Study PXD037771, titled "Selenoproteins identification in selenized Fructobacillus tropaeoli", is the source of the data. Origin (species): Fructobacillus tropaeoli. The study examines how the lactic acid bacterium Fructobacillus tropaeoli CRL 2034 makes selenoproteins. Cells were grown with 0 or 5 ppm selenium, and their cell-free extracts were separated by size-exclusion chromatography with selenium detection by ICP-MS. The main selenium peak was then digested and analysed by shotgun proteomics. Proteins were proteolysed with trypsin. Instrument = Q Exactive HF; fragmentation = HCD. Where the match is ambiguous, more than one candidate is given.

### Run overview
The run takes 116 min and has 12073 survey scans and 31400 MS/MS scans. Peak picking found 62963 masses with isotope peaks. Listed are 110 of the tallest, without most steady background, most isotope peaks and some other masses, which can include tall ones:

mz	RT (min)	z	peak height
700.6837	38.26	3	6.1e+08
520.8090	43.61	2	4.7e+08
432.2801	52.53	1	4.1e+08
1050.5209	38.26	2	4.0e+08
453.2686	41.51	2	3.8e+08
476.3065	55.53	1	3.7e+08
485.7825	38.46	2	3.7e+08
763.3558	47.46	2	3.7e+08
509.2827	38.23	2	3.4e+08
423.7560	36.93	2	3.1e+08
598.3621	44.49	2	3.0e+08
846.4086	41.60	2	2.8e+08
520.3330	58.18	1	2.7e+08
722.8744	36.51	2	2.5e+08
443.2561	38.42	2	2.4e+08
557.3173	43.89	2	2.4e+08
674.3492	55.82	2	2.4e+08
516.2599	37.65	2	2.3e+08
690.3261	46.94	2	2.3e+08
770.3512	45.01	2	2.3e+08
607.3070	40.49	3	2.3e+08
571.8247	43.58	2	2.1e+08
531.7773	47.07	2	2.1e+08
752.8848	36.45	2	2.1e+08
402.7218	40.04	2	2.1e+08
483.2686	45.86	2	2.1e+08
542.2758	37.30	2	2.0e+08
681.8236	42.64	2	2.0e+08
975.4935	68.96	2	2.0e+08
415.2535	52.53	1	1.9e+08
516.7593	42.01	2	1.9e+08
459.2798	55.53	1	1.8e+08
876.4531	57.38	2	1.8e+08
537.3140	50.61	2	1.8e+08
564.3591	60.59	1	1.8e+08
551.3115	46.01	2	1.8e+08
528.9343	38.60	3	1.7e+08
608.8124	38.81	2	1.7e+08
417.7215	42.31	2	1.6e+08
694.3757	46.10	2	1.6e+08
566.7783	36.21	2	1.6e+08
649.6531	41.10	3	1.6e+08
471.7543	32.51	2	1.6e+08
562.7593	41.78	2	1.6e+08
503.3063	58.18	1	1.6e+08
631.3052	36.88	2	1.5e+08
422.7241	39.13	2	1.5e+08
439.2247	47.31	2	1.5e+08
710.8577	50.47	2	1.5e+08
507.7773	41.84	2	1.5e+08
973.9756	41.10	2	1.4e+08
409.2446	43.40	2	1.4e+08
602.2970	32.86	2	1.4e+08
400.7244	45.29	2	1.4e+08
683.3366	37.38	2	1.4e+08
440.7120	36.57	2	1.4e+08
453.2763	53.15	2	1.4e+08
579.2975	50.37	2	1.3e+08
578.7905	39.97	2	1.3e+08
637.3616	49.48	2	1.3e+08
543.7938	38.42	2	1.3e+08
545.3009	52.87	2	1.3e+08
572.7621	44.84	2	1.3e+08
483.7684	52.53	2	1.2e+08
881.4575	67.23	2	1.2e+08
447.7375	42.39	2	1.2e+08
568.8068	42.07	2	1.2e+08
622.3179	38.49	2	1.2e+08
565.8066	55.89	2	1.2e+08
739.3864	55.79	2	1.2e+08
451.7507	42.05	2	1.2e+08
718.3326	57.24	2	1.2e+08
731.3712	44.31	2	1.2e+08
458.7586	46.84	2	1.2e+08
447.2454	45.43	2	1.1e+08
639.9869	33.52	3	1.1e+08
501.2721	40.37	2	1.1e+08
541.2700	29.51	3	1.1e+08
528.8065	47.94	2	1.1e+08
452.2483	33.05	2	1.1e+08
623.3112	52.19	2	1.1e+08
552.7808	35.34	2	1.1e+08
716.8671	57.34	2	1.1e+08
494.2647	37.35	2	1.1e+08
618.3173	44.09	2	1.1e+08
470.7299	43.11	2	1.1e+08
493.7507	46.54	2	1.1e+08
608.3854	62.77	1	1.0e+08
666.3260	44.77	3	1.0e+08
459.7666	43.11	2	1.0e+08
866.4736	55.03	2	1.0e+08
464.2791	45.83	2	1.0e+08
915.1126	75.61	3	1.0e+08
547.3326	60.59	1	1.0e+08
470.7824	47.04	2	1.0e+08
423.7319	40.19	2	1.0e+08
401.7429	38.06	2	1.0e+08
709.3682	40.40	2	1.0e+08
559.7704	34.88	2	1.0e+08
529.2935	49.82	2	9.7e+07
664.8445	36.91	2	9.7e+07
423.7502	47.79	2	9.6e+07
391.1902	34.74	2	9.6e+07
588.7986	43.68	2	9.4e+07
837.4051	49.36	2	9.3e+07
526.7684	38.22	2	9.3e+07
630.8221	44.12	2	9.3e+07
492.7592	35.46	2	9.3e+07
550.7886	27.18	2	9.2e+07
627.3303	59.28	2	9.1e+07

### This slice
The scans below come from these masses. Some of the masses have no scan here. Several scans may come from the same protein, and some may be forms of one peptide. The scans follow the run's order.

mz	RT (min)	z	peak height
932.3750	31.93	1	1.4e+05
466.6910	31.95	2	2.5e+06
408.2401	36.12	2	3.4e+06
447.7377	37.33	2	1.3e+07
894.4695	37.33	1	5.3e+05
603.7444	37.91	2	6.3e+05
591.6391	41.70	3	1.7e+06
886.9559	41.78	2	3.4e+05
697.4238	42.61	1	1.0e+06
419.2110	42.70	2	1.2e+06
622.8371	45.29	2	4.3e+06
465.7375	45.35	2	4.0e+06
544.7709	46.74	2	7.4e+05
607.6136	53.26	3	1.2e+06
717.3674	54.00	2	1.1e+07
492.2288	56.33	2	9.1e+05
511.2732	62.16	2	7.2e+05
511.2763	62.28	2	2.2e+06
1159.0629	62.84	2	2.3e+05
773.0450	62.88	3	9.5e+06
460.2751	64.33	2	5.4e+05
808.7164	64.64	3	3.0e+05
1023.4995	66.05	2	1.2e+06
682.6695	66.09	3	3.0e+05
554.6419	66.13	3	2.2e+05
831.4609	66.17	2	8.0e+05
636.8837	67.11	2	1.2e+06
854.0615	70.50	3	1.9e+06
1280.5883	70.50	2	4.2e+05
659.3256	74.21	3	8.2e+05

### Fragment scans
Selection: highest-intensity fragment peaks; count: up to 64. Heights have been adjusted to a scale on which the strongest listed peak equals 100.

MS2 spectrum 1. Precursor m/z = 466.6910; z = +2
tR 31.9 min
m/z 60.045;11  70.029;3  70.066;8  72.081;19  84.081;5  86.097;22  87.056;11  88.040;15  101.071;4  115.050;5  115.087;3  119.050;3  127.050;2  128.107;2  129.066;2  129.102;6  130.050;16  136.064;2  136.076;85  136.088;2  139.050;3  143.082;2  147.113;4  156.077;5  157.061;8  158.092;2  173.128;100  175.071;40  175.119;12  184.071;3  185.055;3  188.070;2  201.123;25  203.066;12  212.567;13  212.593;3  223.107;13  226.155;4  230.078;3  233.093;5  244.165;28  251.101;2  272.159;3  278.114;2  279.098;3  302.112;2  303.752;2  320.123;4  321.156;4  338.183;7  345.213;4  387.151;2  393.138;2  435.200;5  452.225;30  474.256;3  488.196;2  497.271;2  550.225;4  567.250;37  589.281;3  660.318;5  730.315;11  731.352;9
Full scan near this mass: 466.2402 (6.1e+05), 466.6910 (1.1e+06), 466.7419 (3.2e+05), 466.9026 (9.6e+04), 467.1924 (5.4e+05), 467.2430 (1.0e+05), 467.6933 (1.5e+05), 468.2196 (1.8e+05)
Interpretation: DSYDNYR - very strong
From: Isoleucine--tRNA ligase (ileS, A0A3F3H804)
Explained peaks:
* 136.076 = immonium Y
* 175.071 = a2
* 567.250 = y4
* 452.225 = y3
* 88.040 = a1
* 223.107 = SY-CO internal
* 203.066 = b2
* 175.119 = y1
* 730.315 = y5
* 60.045 = immonium S
* 87.056 = immonium N
* 338.183 = y2
* 233.093 = SY-H2O internal
* 435.200 = y3-NH3
* 321.156 = y2-NH3
* 550.225 = y4-NH3
* 185.055 = b2-H2O
* 279.098 = YD internal
* 230.078 = DN internal
* 393.138 = YDN internal
* 158.092 = y1-NH3
* 251.101 = SY internal
* 278.114 = NY internal

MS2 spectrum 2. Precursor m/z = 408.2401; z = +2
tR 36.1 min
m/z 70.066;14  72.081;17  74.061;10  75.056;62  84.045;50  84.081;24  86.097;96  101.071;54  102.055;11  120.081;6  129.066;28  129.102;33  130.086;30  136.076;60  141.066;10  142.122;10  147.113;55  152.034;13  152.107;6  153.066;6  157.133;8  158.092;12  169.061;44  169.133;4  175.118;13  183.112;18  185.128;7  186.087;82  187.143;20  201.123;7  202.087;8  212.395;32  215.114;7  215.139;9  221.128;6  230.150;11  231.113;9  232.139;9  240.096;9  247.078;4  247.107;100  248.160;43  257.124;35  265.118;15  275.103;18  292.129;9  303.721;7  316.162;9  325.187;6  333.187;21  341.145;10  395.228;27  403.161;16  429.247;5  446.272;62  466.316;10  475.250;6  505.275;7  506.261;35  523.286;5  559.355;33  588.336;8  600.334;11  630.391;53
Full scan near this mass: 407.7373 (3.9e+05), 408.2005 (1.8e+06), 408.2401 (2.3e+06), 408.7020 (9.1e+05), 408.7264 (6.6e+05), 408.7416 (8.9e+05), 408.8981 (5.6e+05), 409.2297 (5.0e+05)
Interpretation: GQAILTGR - very strong
From: Beta-ketoacyl-[acyl-carrier-protein] synthase III (fabH, A0ABM9MUU3)
Explained peaks:
* 86.097 = immonium L/I
* 186.087 = b2
* 446.272 = y4
* 101.071 = immonium Q
* 630.391 = y6
* 84.045 = immonium Q-NH3
* 169.061 = b2-NH3
* 257.124 = b3
* 559.355 = y5
* 333.187 = y3
* 175.118 = y1
* 158.092 = a2
* 74.061 = immonium T
* 232.139 = y2
* 240.096 = b3-NH3
* 316.162 = y3-NH3
* 215.114 = y2-NH3
* 429.247 = y4-NH3

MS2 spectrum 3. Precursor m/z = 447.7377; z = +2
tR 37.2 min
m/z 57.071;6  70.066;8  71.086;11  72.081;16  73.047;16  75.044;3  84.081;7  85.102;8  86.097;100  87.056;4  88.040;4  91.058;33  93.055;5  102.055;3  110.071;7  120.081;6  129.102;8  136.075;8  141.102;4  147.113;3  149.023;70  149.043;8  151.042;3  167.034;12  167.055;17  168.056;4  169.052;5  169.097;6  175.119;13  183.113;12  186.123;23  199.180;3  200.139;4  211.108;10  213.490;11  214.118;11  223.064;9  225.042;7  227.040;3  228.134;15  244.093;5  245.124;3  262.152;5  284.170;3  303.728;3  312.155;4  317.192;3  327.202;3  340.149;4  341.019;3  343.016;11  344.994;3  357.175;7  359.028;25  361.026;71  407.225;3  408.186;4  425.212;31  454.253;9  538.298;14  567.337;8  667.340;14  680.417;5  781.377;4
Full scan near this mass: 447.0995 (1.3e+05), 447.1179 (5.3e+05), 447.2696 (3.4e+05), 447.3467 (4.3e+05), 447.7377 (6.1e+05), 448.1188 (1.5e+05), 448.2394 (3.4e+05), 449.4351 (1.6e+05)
Interpretation: LNEIYSR - very strong
From: Isoleucine--tRNA ligase (ileS, A0A3F3H804)
Explained peaks:
* 86.097 = immonium L/I
* 425.212 = y3
* 228.134 = b2
* 667.340 = y5
* 538.298 = y4
* 175.119 = y1
* 211.108 = b2-NH3
* 136.075 = immonium Y
* 357.175 = b3
* 262.152 = y2
* 200.139 = a2
* 781.377 = y6
* 340.149 = b3-NH3
* 87.056 = immonium N
* 408.186 = y3-NH3
* 245.124 = y2-NH3
* 102.055 = immonium E

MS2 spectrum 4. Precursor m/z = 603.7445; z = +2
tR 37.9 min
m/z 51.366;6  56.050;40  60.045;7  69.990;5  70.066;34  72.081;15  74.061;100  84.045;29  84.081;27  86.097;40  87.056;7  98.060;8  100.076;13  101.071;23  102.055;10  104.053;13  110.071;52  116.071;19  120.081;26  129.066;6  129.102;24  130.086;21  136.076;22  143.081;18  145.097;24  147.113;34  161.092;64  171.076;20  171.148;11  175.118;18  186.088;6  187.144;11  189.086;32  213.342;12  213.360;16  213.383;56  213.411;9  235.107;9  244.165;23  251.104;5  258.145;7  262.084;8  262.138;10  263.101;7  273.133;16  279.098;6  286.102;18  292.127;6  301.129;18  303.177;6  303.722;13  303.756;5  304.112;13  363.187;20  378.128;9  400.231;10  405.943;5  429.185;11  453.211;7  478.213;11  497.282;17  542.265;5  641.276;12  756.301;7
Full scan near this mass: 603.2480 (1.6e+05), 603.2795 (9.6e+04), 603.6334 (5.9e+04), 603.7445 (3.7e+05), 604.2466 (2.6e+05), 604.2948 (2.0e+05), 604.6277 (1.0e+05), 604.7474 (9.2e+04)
Interpretation: TSDFDYDTDK - very strong
From: Isoleucine--tRNA ligase (ileS, A0A3F3H804)
Explained peaks:
* 74.061 = a1
* 161.092 = a2
* 147.113 = y1
* 189.086 = b2
* 84.081 = immonium K-NH3
* 120.081 = immonium F
* 129.102 = y1-H2O
* 136.076 = immonium Y
* 130.086 = y1-NH3
* 171.076 = b2-H2O
* 363.187 = y3
* 286.102 = b3-H2O
* 304.112 = b3
* 641.276 = y5
* 478.213 = y4
* 262.138 = y2
* 378.128 = DFD internal
* 60.045 = immonium S
* 756.301 = y6

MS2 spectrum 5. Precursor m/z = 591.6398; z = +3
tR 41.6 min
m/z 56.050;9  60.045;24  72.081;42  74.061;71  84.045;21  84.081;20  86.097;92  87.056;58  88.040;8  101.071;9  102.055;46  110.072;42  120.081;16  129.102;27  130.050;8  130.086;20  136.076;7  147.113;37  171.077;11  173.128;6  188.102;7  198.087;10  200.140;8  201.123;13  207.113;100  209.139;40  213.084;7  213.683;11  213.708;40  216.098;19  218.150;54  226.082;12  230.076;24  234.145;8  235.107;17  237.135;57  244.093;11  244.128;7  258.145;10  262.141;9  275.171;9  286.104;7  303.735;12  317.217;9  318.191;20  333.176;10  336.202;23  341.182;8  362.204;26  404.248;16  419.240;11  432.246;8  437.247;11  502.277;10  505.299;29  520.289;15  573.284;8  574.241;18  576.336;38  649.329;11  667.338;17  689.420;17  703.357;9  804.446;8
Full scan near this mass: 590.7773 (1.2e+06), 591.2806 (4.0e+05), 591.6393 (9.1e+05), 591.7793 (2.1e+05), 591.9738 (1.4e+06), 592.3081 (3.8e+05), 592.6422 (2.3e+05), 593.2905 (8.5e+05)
Interpretation: HVVTTENTSDLATSVAK - very strong
From: Beta-ketoacyl-[acyl-carrier-protein] synthase III (fabH, A0ABM9MUU3)
Explained peaks:
* 86.097 = immonium L/I
* 74.061 = y1(2+)
* 87.056 = immonium N
* 237.135 = b2
* 218.150 = y2
* 102.055 = immonium E
* 72.081 = immonium V
* 110.072 = immonium H
* 209.139 = a2
* 576.336 = y6
* 147.113 = y1
* 505.299 = y5
* 129.102 = y1-H2O
* 60.045 = immonium S
* 336.202 = b3
* 84.045 = immonium E-H2O
* 130.086 = y1-NH3
* 318.191 = b3-H2O
* 84.081 = immonium K-NH3
* 216.098 = NT internal
* 689.420 = y7
* 667.338 = b6
* 404.248 = y4
* 520.289 = b5-H2O
* 201.123 = y2-NH3
* 226.082 = EN-H2O internal
* 419.240 = b4-H2O
* 244.093 = EN internal
* 437.247 = b4
* 649.329 = b6-H2O
* 258.145 = SVA internal
* 198.087 = NT-H2O internal
* 317.217 = y3
* 88.040 = immonium D
* 804.446 = y8
* 200.140 = y2-H2O
* 188.102 = NT-CO internal

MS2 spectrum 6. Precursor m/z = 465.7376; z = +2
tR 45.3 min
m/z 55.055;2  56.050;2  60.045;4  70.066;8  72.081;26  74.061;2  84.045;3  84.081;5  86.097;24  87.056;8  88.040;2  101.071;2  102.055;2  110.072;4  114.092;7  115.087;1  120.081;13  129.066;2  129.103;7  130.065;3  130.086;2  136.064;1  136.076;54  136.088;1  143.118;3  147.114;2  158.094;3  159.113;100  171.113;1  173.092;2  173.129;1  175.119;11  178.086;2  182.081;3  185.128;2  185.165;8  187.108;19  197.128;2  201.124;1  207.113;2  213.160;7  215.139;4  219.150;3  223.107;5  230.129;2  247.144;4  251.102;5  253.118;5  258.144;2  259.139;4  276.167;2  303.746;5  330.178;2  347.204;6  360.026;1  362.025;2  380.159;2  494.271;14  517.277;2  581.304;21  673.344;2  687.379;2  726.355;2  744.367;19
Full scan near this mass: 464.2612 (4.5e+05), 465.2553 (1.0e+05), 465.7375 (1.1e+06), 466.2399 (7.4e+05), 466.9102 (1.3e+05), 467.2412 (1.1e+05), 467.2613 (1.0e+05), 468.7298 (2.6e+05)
Interpretation: SVYSFATR - very strong
From: Beta-ketoacyl-[acyl-carrier-protein] synthase III (fabH, A0ABM9MUU3)
Explained peaks:
* 159.113 = a2
* 136.076 = immonium Y
* 72.081 = immonium V
* 581.304 = y5
* 744.367 = y6
* 187.108 = b2
* 494.271 = y4
* 120.081 = immonium F
* 175.119 = y1
* 347.204 = y3
* 251.102 = YS internal
* 223.107 = YS-CO internal
* 259.139 = y2-NH3
* 60.045 = a1
* 158.094 = y1-NH3
* 330.178 = y3-NH3
* 276.167 = y2
* 726.355 = y6-H2O
* 74.061 = immonium T
* 173.092 = AT internal

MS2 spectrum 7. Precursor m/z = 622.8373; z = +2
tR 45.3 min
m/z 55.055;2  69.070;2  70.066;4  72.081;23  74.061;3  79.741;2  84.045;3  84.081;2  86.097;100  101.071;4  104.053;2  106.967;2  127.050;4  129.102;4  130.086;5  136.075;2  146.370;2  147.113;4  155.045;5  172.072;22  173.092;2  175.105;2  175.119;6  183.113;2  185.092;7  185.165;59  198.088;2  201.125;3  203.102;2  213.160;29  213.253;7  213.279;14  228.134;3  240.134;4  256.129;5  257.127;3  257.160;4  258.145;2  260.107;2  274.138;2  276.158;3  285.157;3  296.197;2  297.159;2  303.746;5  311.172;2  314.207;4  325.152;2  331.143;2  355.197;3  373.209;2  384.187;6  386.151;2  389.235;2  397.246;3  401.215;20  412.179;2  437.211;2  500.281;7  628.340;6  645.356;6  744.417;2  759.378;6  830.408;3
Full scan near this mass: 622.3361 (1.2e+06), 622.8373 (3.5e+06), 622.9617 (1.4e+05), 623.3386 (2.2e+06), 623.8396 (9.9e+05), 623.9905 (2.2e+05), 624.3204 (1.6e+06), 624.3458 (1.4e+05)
Interpretation: IVTTAMQVPER - very strong
From: Beta-ketoacyl-[acyl-carrier-protein] synthase III (fabH, A0ABM9MUU3)
Explained peaks:
* 86.097 = immonium L/I
* 185.165 = a2
* 213.160 = b2
* 72.081 = immonium V
* 401.215 = y3
* 500.281 = y4
* 185.092 = TT-H2O internal
* 175.119 = y1
* 628.340 = y5
* 759.378 = y6
* 384.187 = y3-NH3
* 256.129 = TTA-H2O internal
* 101.071 = immonium Q
* 314.207 = b3
* 70.066 = immonium P
* 228.134 = QV internal
* 397.246 = b4-H2O
* 74.061 = immonium T
* 830.408 = y7
* 84.045 = immonium E-H2O
* 203.102 = TT internal
* 296.197 = b3-H2O
* 260.107 = MQ internal
* 274.138 = TTA internal
* 331.143 = AMQ internal
* 173.092 = TA internal
* 373.209 = VTTA internal
* 104.053 = immonium M

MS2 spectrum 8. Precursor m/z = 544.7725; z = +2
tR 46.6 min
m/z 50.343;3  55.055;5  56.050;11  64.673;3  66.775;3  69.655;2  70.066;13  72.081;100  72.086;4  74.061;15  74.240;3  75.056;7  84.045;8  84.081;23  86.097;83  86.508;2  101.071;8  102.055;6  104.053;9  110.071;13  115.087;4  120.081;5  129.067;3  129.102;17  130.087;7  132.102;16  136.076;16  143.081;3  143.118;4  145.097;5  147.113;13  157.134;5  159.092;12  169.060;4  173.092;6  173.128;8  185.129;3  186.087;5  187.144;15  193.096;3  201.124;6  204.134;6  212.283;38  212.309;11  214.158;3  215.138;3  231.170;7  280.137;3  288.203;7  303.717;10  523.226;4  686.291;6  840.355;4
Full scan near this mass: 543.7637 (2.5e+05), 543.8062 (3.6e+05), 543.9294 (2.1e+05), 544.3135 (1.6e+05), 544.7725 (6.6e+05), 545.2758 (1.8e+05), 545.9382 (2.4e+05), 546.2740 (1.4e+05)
Interpretation: AAHDQYATVL - moderate
From: Isoleucine--tRNA ligase (ileS, A0A3F3H804), if the peptide is right
Explained peaks:
* 72.081 = immonium V
* 86.097 = immonium L/I
* 136.076 = immonium Y
* 132.102 = y1
* 74.061 = immonium T
* 110.071 = immonium H
* 101.071 = immonium Q
* 173.128 = TV-CO internal
* 84.045 = immonium Q-NH3
* 231.170 = y2
* 201.124 = TV internal
* 686.291 = b6
* 173.092 = AT internal
* 145.097 = AT-CO internal
* 840.355 = b8-H2O
* 115.087 = a2
* 523.226 = b5
* 280.137 = b3
* 143.081 = b2

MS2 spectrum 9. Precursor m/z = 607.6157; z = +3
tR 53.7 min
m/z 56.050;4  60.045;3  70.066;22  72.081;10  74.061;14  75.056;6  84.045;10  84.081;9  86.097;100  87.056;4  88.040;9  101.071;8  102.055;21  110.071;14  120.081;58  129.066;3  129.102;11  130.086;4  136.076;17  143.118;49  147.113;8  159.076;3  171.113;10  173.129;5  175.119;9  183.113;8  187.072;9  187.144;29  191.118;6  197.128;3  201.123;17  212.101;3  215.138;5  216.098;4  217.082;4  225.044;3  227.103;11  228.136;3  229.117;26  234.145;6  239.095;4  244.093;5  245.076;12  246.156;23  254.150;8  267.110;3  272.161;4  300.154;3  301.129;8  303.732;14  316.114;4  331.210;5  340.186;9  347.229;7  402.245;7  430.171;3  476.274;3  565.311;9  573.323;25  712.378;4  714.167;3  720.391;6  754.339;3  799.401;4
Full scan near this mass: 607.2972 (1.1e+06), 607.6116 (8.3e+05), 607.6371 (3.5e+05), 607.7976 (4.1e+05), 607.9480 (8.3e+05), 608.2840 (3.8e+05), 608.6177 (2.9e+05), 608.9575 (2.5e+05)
Interpretation: YHEDLGADEAFPELSK - very strong
From: Isoleucine--tRNA ligase (ileS, A0A3F3H804)
Explained peaks:
* 86.097 = immonium L/I
* 120.081 = immonium F
* 143.118 = LG-CO internal
* 229.117 = DL internal
* 573.323 = y5
* 70.066 = immonium P
* 102.055 = immonium E
* 201.123 = LS internal
* 136.076 = immonium Y
* 110.071 = immonium H
* 74.061 = y1(2+)
* 245.076 = ED internal
* 129.102 = y1-H2O
* 227.103 = PE internal
* 84.045 = immonium E-H2O
* 171.113 = LG internal
* 88.040 = immonium D
* 340.186 = PEL internal
* 187.072 = AD internal
* 84.081 = immonium K-NH3
* 101.071 = GA-CO internal
* 147.113 = y1
* 301.129 = b2
* 183.113 = LS-H2O internal
* 347.229 = y3
* 720.391 = y6
* 234.145 = y2
* 244.093 = GAD internal
* 173.129 = LS-CO internal
* 316.114 = ADE internal
* 130.086 = y1-NH3
* 217.082 = ED-CO internal
* 159.076 = AD-CO internal
* 430.171 = b3
* 129.066 = GA internal
* 476.274 = y4
* 267.110 = HE internal
* 60.045 = immonium S

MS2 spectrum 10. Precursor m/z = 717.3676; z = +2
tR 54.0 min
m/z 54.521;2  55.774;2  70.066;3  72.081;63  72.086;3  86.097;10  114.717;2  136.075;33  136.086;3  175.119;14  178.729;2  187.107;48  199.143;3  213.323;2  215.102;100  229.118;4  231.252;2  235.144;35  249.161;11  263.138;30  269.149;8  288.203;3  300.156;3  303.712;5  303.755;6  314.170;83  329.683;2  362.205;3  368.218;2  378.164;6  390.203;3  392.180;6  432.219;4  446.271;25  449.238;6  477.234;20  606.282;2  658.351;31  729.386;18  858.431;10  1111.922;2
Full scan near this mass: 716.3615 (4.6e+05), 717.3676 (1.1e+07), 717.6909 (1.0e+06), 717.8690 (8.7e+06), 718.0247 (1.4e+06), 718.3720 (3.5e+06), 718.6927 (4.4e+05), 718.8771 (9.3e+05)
Interpretation: DVVYVEAPDSALR - very strong
From: Isoleucine--tRNA ligase (ileS, A0A3F3H804)
Explained peaks:
* 215.102 = b2
* 314.170 = b3
* 72.081 = immonium V
* 187.107 = a2
* 235.144 = VY-CO internal
* 136.075 = immonium Y
* 658.351 = y6
* 263.138 = VY internal
* 446.271 = y4
* 477.234 = b4
* 729.386 = y7
* 175.119 = y1
* 858.431 = y8
* 86.097 = immonium L/I
* 392.180 = YVE internal
* 449.238 = a4
* 229.118 = VE internal
* 362.205 = VVY internal
* 288.203 = y2
* 300.156 = VEA internal
* 199.143 = VV internal
* 70.066 = immonium P
* 329.683 = y6(2+)

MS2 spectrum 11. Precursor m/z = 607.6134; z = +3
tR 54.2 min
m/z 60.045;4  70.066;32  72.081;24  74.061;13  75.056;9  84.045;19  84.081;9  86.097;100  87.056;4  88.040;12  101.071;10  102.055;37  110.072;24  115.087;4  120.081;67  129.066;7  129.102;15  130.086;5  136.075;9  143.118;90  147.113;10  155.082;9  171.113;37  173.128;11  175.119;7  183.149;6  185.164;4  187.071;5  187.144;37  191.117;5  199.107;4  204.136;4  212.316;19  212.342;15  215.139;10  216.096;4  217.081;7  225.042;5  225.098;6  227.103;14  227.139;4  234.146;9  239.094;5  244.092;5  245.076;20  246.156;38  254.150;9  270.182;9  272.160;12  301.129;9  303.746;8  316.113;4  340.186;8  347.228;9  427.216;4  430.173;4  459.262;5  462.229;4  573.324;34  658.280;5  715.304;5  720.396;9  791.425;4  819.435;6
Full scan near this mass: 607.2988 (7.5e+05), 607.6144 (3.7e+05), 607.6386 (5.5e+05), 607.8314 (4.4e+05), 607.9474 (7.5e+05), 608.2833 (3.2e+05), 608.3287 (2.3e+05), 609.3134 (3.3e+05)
The same precursor as scan 9 and at about the same time. Recurring here: that scan's b2, b3, y1, y1(2+), y2, y3, y5 and y6.
Interpretation: YHEDLGADEAFPELSK - very strong
From: Isoleucine--tRNA ligase (ileS, A0A3F3H804)
Explained peaks:
* 86.097 = immonium L/I
* 120.081 = immonium F
* 102.055 = immonium E
* 573.324 = y5
* 70.066 = immonium P
* 110.072 = immonium H
* 84.045 = immonium E-H2O
* 129.102 = y1-H2O
* 74.061 = y1(2+)
* 88.040 = immonium D
* 147.113 = y1
* 234.146 = y2
* 84.081 = immonium K-NH3
* 301.129 = b2
* 720.396 = y6
* 136.075 = immonium Y
* 347.228 = y3
* 340.186 = PEL internal
* 244.092 = GAD internal
* 715.304 = b6
* 130.086 = y1-NH3
* 658.280 = b5
* 60.045 = immonium S
* 316.113 = ADE internal
* 430.173 = b3
* 427.216 = PELS internal
* 791.425 = y7

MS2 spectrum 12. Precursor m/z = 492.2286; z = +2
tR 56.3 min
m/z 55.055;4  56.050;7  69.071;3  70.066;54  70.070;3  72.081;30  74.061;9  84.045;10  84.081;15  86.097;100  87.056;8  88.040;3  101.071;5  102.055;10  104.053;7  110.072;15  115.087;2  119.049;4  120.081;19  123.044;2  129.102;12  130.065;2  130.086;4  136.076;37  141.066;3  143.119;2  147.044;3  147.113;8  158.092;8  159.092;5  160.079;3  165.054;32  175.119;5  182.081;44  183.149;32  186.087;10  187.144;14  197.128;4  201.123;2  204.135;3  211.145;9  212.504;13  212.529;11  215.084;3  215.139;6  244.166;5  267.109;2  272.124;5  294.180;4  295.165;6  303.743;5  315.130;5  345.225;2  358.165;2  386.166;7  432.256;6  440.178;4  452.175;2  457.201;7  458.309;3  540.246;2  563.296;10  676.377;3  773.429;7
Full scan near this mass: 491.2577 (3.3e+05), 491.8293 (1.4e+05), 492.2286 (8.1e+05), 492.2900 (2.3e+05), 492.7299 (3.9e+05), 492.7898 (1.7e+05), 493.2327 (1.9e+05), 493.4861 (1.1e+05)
Interpretation: NAEAAMTLY - very strong
From: Isoleucine--tRNA ligase (ileS, A0A3F3H804)
Explained peaks:
* 86.097 = immonium L/I
* 182.081 = y1
* 136.076 = immonium Y
* 84.045 = immonium E-H2O
* 102.055 = immonium E
* 186.087 = b2
* 74.061 = immonium T
* 158.092 = a2
* 87.056 = a1
* 386.166 = b4
* 104.053 = immonium M
* 457.201 = b5
* 295.165 = y2
* 315.130 = b3
* 272.124 = AEA internal
* 440.178 = b5-NH3

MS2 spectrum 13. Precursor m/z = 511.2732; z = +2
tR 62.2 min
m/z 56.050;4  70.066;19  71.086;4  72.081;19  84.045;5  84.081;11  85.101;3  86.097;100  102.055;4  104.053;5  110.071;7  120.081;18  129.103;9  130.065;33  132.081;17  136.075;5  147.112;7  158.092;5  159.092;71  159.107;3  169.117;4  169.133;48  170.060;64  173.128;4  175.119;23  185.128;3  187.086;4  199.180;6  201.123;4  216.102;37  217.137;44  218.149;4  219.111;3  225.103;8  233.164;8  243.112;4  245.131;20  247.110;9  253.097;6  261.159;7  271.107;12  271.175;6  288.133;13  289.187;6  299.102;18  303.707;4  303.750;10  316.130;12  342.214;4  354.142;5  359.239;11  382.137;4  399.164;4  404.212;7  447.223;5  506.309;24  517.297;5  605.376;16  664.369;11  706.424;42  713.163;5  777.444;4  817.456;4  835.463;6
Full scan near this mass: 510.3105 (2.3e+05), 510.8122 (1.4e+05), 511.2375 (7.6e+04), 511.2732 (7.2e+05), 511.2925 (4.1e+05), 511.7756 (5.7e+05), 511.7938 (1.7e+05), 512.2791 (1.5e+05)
Interpretation: WETVFALR - strong
From: Isoleucine--tRNA ligase (ileS, A0A3F3H804)
Explained peaks:
* 86.097 = immonium L/I
* 159.092 = immonium W
* 706.424 = y6
* 506.309 = y4
* 175.119 = y1
* 72.081 = immonium V
* 120.081 = immonium F
* 605.376 = y5
* 288.133 = a2
* 316.130 = b2
* 359.239 = y3
* 835.463 = y7
* 271.175 = y2-NH3
* 84.045 = immonium E-H2O
* 158.092 = y1-NH3
* 102.055 = immonium E
* 201.123 = TV internal
* 342.214 = y3-NH3
* 173.128 = TV-CO internal
* 817.456 = y7-H2O
* 399.164 = b3-H2O
* 185.128 = AL internal
* 219.111 = FA internal

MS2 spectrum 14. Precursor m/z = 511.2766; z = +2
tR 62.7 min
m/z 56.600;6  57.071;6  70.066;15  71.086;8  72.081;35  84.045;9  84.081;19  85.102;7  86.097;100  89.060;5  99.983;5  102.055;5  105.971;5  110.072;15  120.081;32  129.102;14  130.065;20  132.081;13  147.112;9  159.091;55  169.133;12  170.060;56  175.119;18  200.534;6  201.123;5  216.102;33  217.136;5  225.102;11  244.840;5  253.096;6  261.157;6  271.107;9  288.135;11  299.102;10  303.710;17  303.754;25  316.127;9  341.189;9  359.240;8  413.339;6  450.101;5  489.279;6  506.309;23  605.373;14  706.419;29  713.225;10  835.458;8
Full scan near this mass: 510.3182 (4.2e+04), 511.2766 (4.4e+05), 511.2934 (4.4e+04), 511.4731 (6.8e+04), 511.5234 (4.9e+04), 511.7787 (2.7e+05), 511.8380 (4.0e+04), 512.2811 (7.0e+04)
The same precursor as scan 13. Recurring here: that scan's b2, y1, y3, y4, y5, y6 and y7.
Interpretation: WETVFALR - very strong
From: Isoleucine--tRNA ligase (ileS, A0A3F3H804)
Explained peaks:
* 86.097 = immonium L/I
* 159.091 = immonium W
* 72.081 = immonium V
* 120.081 = immonium F
* 706.419 = y6
* 506.309 = y4
* 175.119 = y1
* 605.373 = y5
* 288.135 = a2
* 84.045 = immonium E-H2O
* 316.127 = b2
* 835.458 = y7
* 359.240 = y3
* 489.279 = y4-NH3
* 102.055 = immonium E
* 201.123 = TV internal

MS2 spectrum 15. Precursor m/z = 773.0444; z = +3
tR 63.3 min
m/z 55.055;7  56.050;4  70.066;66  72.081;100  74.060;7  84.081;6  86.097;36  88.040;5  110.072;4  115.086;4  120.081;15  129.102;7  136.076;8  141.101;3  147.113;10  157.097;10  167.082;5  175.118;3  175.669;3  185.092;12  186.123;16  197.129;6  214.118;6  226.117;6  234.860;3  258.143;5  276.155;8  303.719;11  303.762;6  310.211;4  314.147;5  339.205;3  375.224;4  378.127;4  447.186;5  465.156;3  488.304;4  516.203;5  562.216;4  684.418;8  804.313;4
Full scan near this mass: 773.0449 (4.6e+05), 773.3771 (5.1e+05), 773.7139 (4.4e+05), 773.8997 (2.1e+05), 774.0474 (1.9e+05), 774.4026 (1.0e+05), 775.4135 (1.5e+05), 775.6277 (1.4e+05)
Interpretation: DREDATDAVPSFDDVPVLVEK - strong
From: Isoleucine--tRNA ligase (ileS, A0A3F3H804)
Explained peaks:
* 72.081 = immonium V
* 70.066 = immonium P
* 86.097 = immonium L/I
* 120.081 = immonium F
* 185.092 = PS internal
* 157.097 = PS-CO internal
* 147.113 = y1
* 684.418 = y6
* 276.155 = y2
* 129.102 = y1-H2O
* 74.060 = y1(2+)
* 197.129 = VP internal
* 84.081 = immonium K-NH3
* 516.203 = b4
* 447.186 = PSFD internal
* 167.082 = PS-H2O internal
* 88.040 = a1
* 258.143 = y2-H2O
* 375.224 = y3
* 310.211 = PVL internal
* 488.304 = y4
* 378.127 = FDD internal
* 562.216 = PSFDD internal

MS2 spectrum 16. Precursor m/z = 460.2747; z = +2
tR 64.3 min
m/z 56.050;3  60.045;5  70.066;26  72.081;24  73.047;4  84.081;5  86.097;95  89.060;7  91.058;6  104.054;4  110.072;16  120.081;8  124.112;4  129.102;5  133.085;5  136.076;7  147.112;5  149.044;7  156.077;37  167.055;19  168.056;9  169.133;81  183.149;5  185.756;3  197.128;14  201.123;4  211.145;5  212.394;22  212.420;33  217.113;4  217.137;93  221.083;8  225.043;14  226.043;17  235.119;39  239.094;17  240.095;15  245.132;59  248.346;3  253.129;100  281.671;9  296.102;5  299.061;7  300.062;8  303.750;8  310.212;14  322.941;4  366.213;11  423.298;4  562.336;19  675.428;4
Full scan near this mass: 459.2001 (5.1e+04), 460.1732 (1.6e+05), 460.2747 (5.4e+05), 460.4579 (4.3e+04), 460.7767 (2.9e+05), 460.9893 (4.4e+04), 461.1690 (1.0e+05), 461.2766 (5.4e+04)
Interpretation: LMLPVLPH - very strong
From: Isoleucine--tRNA ligase (ileS, A0A3F3H804)
Explained peaks:
* 253.129 = y2
* 86.097 = immonium L/I
* 217.137 = a2
* 169.133 = PV-CO internal
* 245.132 = b2
* 235.119 = y2-H2O
* 156.077 = y1
* 70.066 = immonium P
* 72.081 = immonium V
* 562.336 = y5
* 110.072 = immonium H
* 310.212 = LPV internal
* 197.128 = PV internal
* 366.213 = y3
* 281.671 = y5(2+)
* 211.145 = LP internal
* 183.149 = LP-CO internal
* 104.054 = immonium M
* 423.298 = LPVL internal

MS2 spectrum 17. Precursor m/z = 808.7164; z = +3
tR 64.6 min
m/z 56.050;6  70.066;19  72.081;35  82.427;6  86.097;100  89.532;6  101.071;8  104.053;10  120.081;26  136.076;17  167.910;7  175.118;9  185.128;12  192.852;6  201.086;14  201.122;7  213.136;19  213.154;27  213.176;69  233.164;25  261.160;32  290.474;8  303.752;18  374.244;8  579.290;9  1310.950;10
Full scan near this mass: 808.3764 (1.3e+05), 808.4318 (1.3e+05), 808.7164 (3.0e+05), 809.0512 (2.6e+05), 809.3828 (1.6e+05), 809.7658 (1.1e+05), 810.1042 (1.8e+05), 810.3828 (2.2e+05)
Interpretation: FLLANTSDFDYDTDKVAFADR - weak
From: Isoleucine--tRNA ligase (ileS, A0A3F3H804), if the peptide is right
Explained peaks:
* 86.097 = immonium L/I
* 72.081 = immonium V
* 261.160 = b2
* 120.081 = immonium F
* 233.164 = a2
* 136.076 = immonium Y
* 185.128 = LA internal
* 175.118 = y1
* 579.290 = y5
* 374.244 = b3

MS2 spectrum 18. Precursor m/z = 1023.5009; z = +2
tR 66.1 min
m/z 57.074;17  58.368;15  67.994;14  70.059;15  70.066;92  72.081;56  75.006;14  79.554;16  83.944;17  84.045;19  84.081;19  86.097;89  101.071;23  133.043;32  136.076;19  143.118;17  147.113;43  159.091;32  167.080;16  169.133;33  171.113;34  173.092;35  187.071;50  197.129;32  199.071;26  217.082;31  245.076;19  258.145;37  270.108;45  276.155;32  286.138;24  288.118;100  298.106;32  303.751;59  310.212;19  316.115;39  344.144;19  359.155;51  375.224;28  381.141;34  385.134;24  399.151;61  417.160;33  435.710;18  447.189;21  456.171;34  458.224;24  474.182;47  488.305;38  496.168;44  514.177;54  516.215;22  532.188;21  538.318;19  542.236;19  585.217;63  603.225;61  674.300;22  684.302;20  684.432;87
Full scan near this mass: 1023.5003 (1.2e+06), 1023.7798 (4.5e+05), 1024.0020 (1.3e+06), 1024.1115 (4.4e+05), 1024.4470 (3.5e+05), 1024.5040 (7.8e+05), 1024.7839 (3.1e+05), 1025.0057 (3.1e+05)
Relative to scan 15, this peptide measures about 271.12 Da lighter. Recurring here: that scan's y1, y2, y3, y4 and y6. Moved by the same mass: that scan's b4 to 245.076 (b2 here).
Interpretation: EDATDAVPSFDDVPVLVEK - very strong
From: Isoleucine--tRNA ligase (ileS, A0A3F3H804)
Explained peaks:
* 288.118 = a3
* 70.066 = immonium P
* 86.097 = immonium L/I
* 684.432 = y6
* 585.217 = b6-H2O
* 399.151 = b4-H2O
* 603.225 = b6
* 72.081 = immonium V
* 514.177 = b5-H2O
* 359.155 = ATDA internal
* 187.071 = DA internal
* 147.113 = y1
* 316.115 = b3
* 488.305 = y4
* 258.145 = y2-H2O
* 173.092 = AT internal
* 171.113 = AV internal
* 417.160 = b4
* 169.133 = VP-CO internal
* 276.155 = y2
* 197.129 = VP internal
* 298.106 = b3-H2O
* 217.082 = a2
* 375.224 = y3
* 286.138 = DAV internal
* 447.189 = PSFD internal
* 532.188 = b5
* 310.212 = PVL internal
* 84.081 = immonium K-NH3
* 84.045 = immonium E-H2O
* 245.076 = b2
* 143.118 = AV-CO internal

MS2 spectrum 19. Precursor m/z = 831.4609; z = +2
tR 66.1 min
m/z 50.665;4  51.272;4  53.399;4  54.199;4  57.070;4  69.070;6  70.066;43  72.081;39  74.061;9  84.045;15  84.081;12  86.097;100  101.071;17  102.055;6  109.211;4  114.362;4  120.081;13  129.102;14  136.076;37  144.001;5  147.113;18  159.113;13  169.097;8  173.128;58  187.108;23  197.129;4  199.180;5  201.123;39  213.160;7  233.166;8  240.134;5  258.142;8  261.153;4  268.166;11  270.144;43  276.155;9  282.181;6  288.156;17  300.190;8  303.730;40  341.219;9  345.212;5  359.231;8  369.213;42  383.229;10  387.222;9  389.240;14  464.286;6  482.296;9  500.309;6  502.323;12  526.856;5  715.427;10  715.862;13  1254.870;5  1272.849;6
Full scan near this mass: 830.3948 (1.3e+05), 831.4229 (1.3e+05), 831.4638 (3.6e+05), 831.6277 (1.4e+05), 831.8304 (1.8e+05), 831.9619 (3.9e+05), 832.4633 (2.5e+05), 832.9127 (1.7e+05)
Interpretation: TVSVLFGDGAGGVLLEK - very strong
From: Beta-ketoacyl-[acyl-carrier-protein] synthase III (fabH, A0ABM9MUU3)
Explained peaks:
* 86.097 = immonium L/I
* 173.128 = a2
* 270.144 = b3-H2O
* 369.213 = b4-H2O
* 72.081 = immonium V
* 201.123 = b2
* 187.108 = VS internal
* 147.113 = y1
* 288.156 = b3
* 84.045 = immonium E-H2O
* 389.240 = y3
* 129.102 = y1-H2O
* 120.081 = immonium F
* 159.113 = VS-CO internal
* 84.081 = immonium K-NH3
* 502.323 = y4
* 276.155 = y2
* 482.296 = b5-H2O
* 74.061 = a1
* 387.222 = b4
* 359.231 = a4
* 258.142 = y2-H2O
* 300.190 = SVL internal
* 169.097 = VS-H2O internal
* 213.160 = VL internal
* 282.181 = SVL-H2O internal
* 500.309 = b5
* 102.055 = immonium E

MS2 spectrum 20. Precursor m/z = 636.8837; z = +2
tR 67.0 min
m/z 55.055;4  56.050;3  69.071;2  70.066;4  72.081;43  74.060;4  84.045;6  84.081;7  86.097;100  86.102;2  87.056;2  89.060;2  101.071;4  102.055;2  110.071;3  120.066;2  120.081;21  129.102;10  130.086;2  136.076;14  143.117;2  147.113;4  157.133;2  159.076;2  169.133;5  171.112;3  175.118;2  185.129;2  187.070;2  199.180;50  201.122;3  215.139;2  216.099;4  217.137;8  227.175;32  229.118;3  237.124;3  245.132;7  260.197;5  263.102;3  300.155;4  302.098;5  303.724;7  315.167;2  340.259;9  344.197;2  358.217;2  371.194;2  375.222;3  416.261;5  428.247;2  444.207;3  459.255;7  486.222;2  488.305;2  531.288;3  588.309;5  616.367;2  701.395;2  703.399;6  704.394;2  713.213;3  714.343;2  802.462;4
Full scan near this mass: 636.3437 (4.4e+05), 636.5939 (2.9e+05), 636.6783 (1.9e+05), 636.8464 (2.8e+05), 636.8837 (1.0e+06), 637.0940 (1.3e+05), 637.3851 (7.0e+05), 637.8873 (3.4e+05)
Interpretation: LILMVSQLDLK - very strong
From: Isoleucine--tRNA ligase (ileS, A0A3F3H804)
Explained peaks:
* 86.097 = immonium L/I
* 199.180 = a2
* 72.081 = immonium V
* 227.175 = b2
* 129.102 = y1-H2O
* 340.259 = b3
* 217.137 = LM-CO internal
* 245.132 = LM internal
* 84.081 = immonium K-NH3
* 703.399 = y6
* 84.045 = immonium Q-NH3
* 260.197 = y2
* 802.462 = y7
* 101.071 = immonium Q
* 147.113 = y1
* 216.099 = SQ internal
* 375.222 = y3
* 229.118 = LD internal
* 444.207 = SQLD internal
* 201.122 = LD-CO internal
* 344.197 = LMV internal
* 488.305 = y4
* 616.367 = y5
* 315.167 = VSQ internal
* 428.247 = VSQL internal
* 130.086 = y1-NH3
* 358.217 = ILM internal

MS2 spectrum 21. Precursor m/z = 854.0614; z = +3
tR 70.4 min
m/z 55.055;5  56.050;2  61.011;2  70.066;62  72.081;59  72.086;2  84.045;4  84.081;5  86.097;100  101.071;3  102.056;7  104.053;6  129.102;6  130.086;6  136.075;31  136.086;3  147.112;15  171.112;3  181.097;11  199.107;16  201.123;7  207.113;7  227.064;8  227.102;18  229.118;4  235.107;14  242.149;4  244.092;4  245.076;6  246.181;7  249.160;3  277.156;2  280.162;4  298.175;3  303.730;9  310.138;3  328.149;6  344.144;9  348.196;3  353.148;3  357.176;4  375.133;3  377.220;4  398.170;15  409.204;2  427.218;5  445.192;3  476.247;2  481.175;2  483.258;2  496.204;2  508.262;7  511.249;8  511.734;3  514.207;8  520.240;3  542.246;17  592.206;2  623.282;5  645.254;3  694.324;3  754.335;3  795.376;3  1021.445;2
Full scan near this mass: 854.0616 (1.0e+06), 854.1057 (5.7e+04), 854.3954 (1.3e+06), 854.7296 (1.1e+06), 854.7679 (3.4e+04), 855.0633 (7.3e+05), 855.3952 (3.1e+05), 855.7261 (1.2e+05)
Interpretation: YAYLQDMPTVEDLPETADMMVK - very strong
From: Isoleucine--tRNA ligase (ileS, A0A3F3H804)
Explained peaks:
* 86.097 = immonium L/I
* 70.066 = immonium P
* 72.081 = immonium V
* 136.075 = immonium Y
* 227.102 = PE internal
* 542.246 = PTVED internal
* 199.107 = PT internal
* 398.170 = b3
* 147.112 = y1
* 235.107 = b2
* 181.097 = PT-H2O internal
* 344.144 = VED internal
* 511.249 = b4
* 227.064 = ED-H2O internal
* 207.113 = a2
* 102.056 = immonium E
* 201.123 = TV internal
* 246.181 = y2
* 508.262 = y4
* 130.086 = y1-NH3
* 245.076 = ED internal
* 104.053 = immonium M
* 129.102 = y1-H2O
* 328.149 = PET internal
* 84.081 = immonium K-NH3
* 427.218 = PTVE internal
* 623.282 = y5
* 377.220 = y3
* 244.092 = QD internal
* 84.045 = immonium E-H2O
* 242.149 = LQ internal
* 229.118 = VE internal
* 357.176 = LQD internal
* 645.254 = PETADM internal
* 520.240 = YLQD internal
* 101.071 = immonium Q
* 754.335 = b6
* 171.112 = PT-CO internal
* 795.376 = y7
* 694.324 = y6
* 375.133 = QDM internal
* 298.175 = PTV internal
* 310.138 = PET-H2O internal
* 249.160 = YL-CO internal
* 445.192 = TVED internal
* 277.156 = YL internal
* 476.247 = AYLQ internal
* 483.258 = a4

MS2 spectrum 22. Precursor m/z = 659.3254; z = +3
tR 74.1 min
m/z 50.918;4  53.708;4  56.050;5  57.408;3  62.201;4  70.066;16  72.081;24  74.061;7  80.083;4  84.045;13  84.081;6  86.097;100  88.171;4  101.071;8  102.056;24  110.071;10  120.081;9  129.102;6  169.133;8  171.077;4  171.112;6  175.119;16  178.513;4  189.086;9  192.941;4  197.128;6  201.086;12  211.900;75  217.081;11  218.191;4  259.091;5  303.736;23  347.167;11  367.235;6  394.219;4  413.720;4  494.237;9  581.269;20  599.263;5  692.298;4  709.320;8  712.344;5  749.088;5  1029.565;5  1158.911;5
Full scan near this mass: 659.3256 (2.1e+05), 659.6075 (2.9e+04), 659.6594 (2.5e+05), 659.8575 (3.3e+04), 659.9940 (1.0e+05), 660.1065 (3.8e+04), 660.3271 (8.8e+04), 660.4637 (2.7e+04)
Interpretation: TDEPVGLIAEELQSFGDR - strong
From: Beta-ketoacyl-[acyl-carrier-protein] synthase III (fabH, A0ABM9MUU3)
Explained peaks:
* 86.097 = immonium L/I
* 102.056 = immonium E
* 72.081 = immonium V
* 581.269 = y5
* 70.066 = immonium P
* 175.119 = y1
* 84.045 = immonium E-H2O
* 201.086 = AE internal
* 347.167 = y3
* 217.081 = b2
* 494.237 = y4
* 120.081 = immonium F
* 189.086 = a2
* 169.133 = PV-CO internal
* 709.320 = y6
* 101.071 = immonium Q
* 74.061 = a1
* 171.112 = GL internal
* 197.128 = PV internal
* 367.235 = PVGL internal
* 712.344 = b7
* 259.091 = EE internal
* 599.263 = b6
* 692.298 = y6-NH3

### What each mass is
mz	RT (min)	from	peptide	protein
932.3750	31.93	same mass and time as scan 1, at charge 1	DSYDNYR	ileS
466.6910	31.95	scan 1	DSYDNYR	ileS
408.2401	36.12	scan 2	GQAILTGR	fabH
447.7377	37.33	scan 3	LNEIYSR	ileS
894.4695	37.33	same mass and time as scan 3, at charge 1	LNEIYSR	ileS
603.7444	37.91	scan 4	TSDFDYDTDK	ileS
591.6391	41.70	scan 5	HVVTTENTSDLATSVAK	fabH
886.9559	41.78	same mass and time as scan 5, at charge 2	HVVTTENTSDLATSVAK	fabH
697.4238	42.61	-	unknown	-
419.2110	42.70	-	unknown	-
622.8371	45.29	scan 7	IVTTAMQVPER	fabH
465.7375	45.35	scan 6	SVYSFATR	fabH
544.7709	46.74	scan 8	AAHDQYATVL (uncertain)	ileS, if the peptide is right
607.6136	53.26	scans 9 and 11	YHEDLGADEAFPELSK	ileS
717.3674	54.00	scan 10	DVVYVEAPDSALR	ileS
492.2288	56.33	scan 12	NAEAAMTLY	ileS
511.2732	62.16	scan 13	WETVFALR	ileS
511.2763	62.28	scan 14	WETVFALR	ileS
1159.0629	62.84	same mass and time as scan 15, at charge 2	DREDATDAVPSFDDVPVLVEK	ileS
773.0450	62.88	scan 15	DREDATDAVPSFDDVPVLVEK	ileS
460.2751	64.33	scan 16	LMLPVLPH	ileS
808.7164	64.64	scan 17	FLLANTSDFDYDTDKVAFADR (uncertain)	ileS, if the peptide is right
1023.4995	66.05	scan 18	EDATDAVPSFDDVPVLVEK	ileS
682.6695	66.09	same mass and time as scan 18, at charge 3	EDATDAVPSFDDVPVLVEK	ileS
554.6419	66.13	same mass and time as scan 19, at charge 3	TVSVLFGDGAGGVLLEK	fabH
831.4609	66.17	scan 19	TVSVLFGDGAGGVLLEK	fabH
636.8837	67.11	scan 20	LILMVSQLDLK	ileS
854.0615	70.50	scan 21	YAYLQDMPTVEDLPETADMMVK	ileS
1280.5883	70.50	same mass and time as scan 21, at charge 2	YAYLQDMPTVEDLPETADMMVK	ileS
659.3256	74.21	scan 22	TDEPVGLIAEELQSFGDR	fabH

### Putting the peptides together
- Scans 1, 3, 4, 9, 10, 11, 12, 13, 14, 15, 16, 18, 20 and 21: 12 peptides of Isoleucine--tRNA ligase (ileS, A0A3F3H804). These scans cover residues 661-670, 696-709, 728-740, 757-764, 780-809, 828-836, 854-885 and 897-912 of its 932 residues. Scans 8 and 17 may belong here too.
- Scans 2, 5, 6, 7, 19 and 22: 6 peptides of Beta-ketoacyl-[acyl-carrier-protein] synthase III (fabH, A0ABM9MUU3). These scans cover residues 6-16, 44-60, 152-194 and 218-225 of its 324 residues.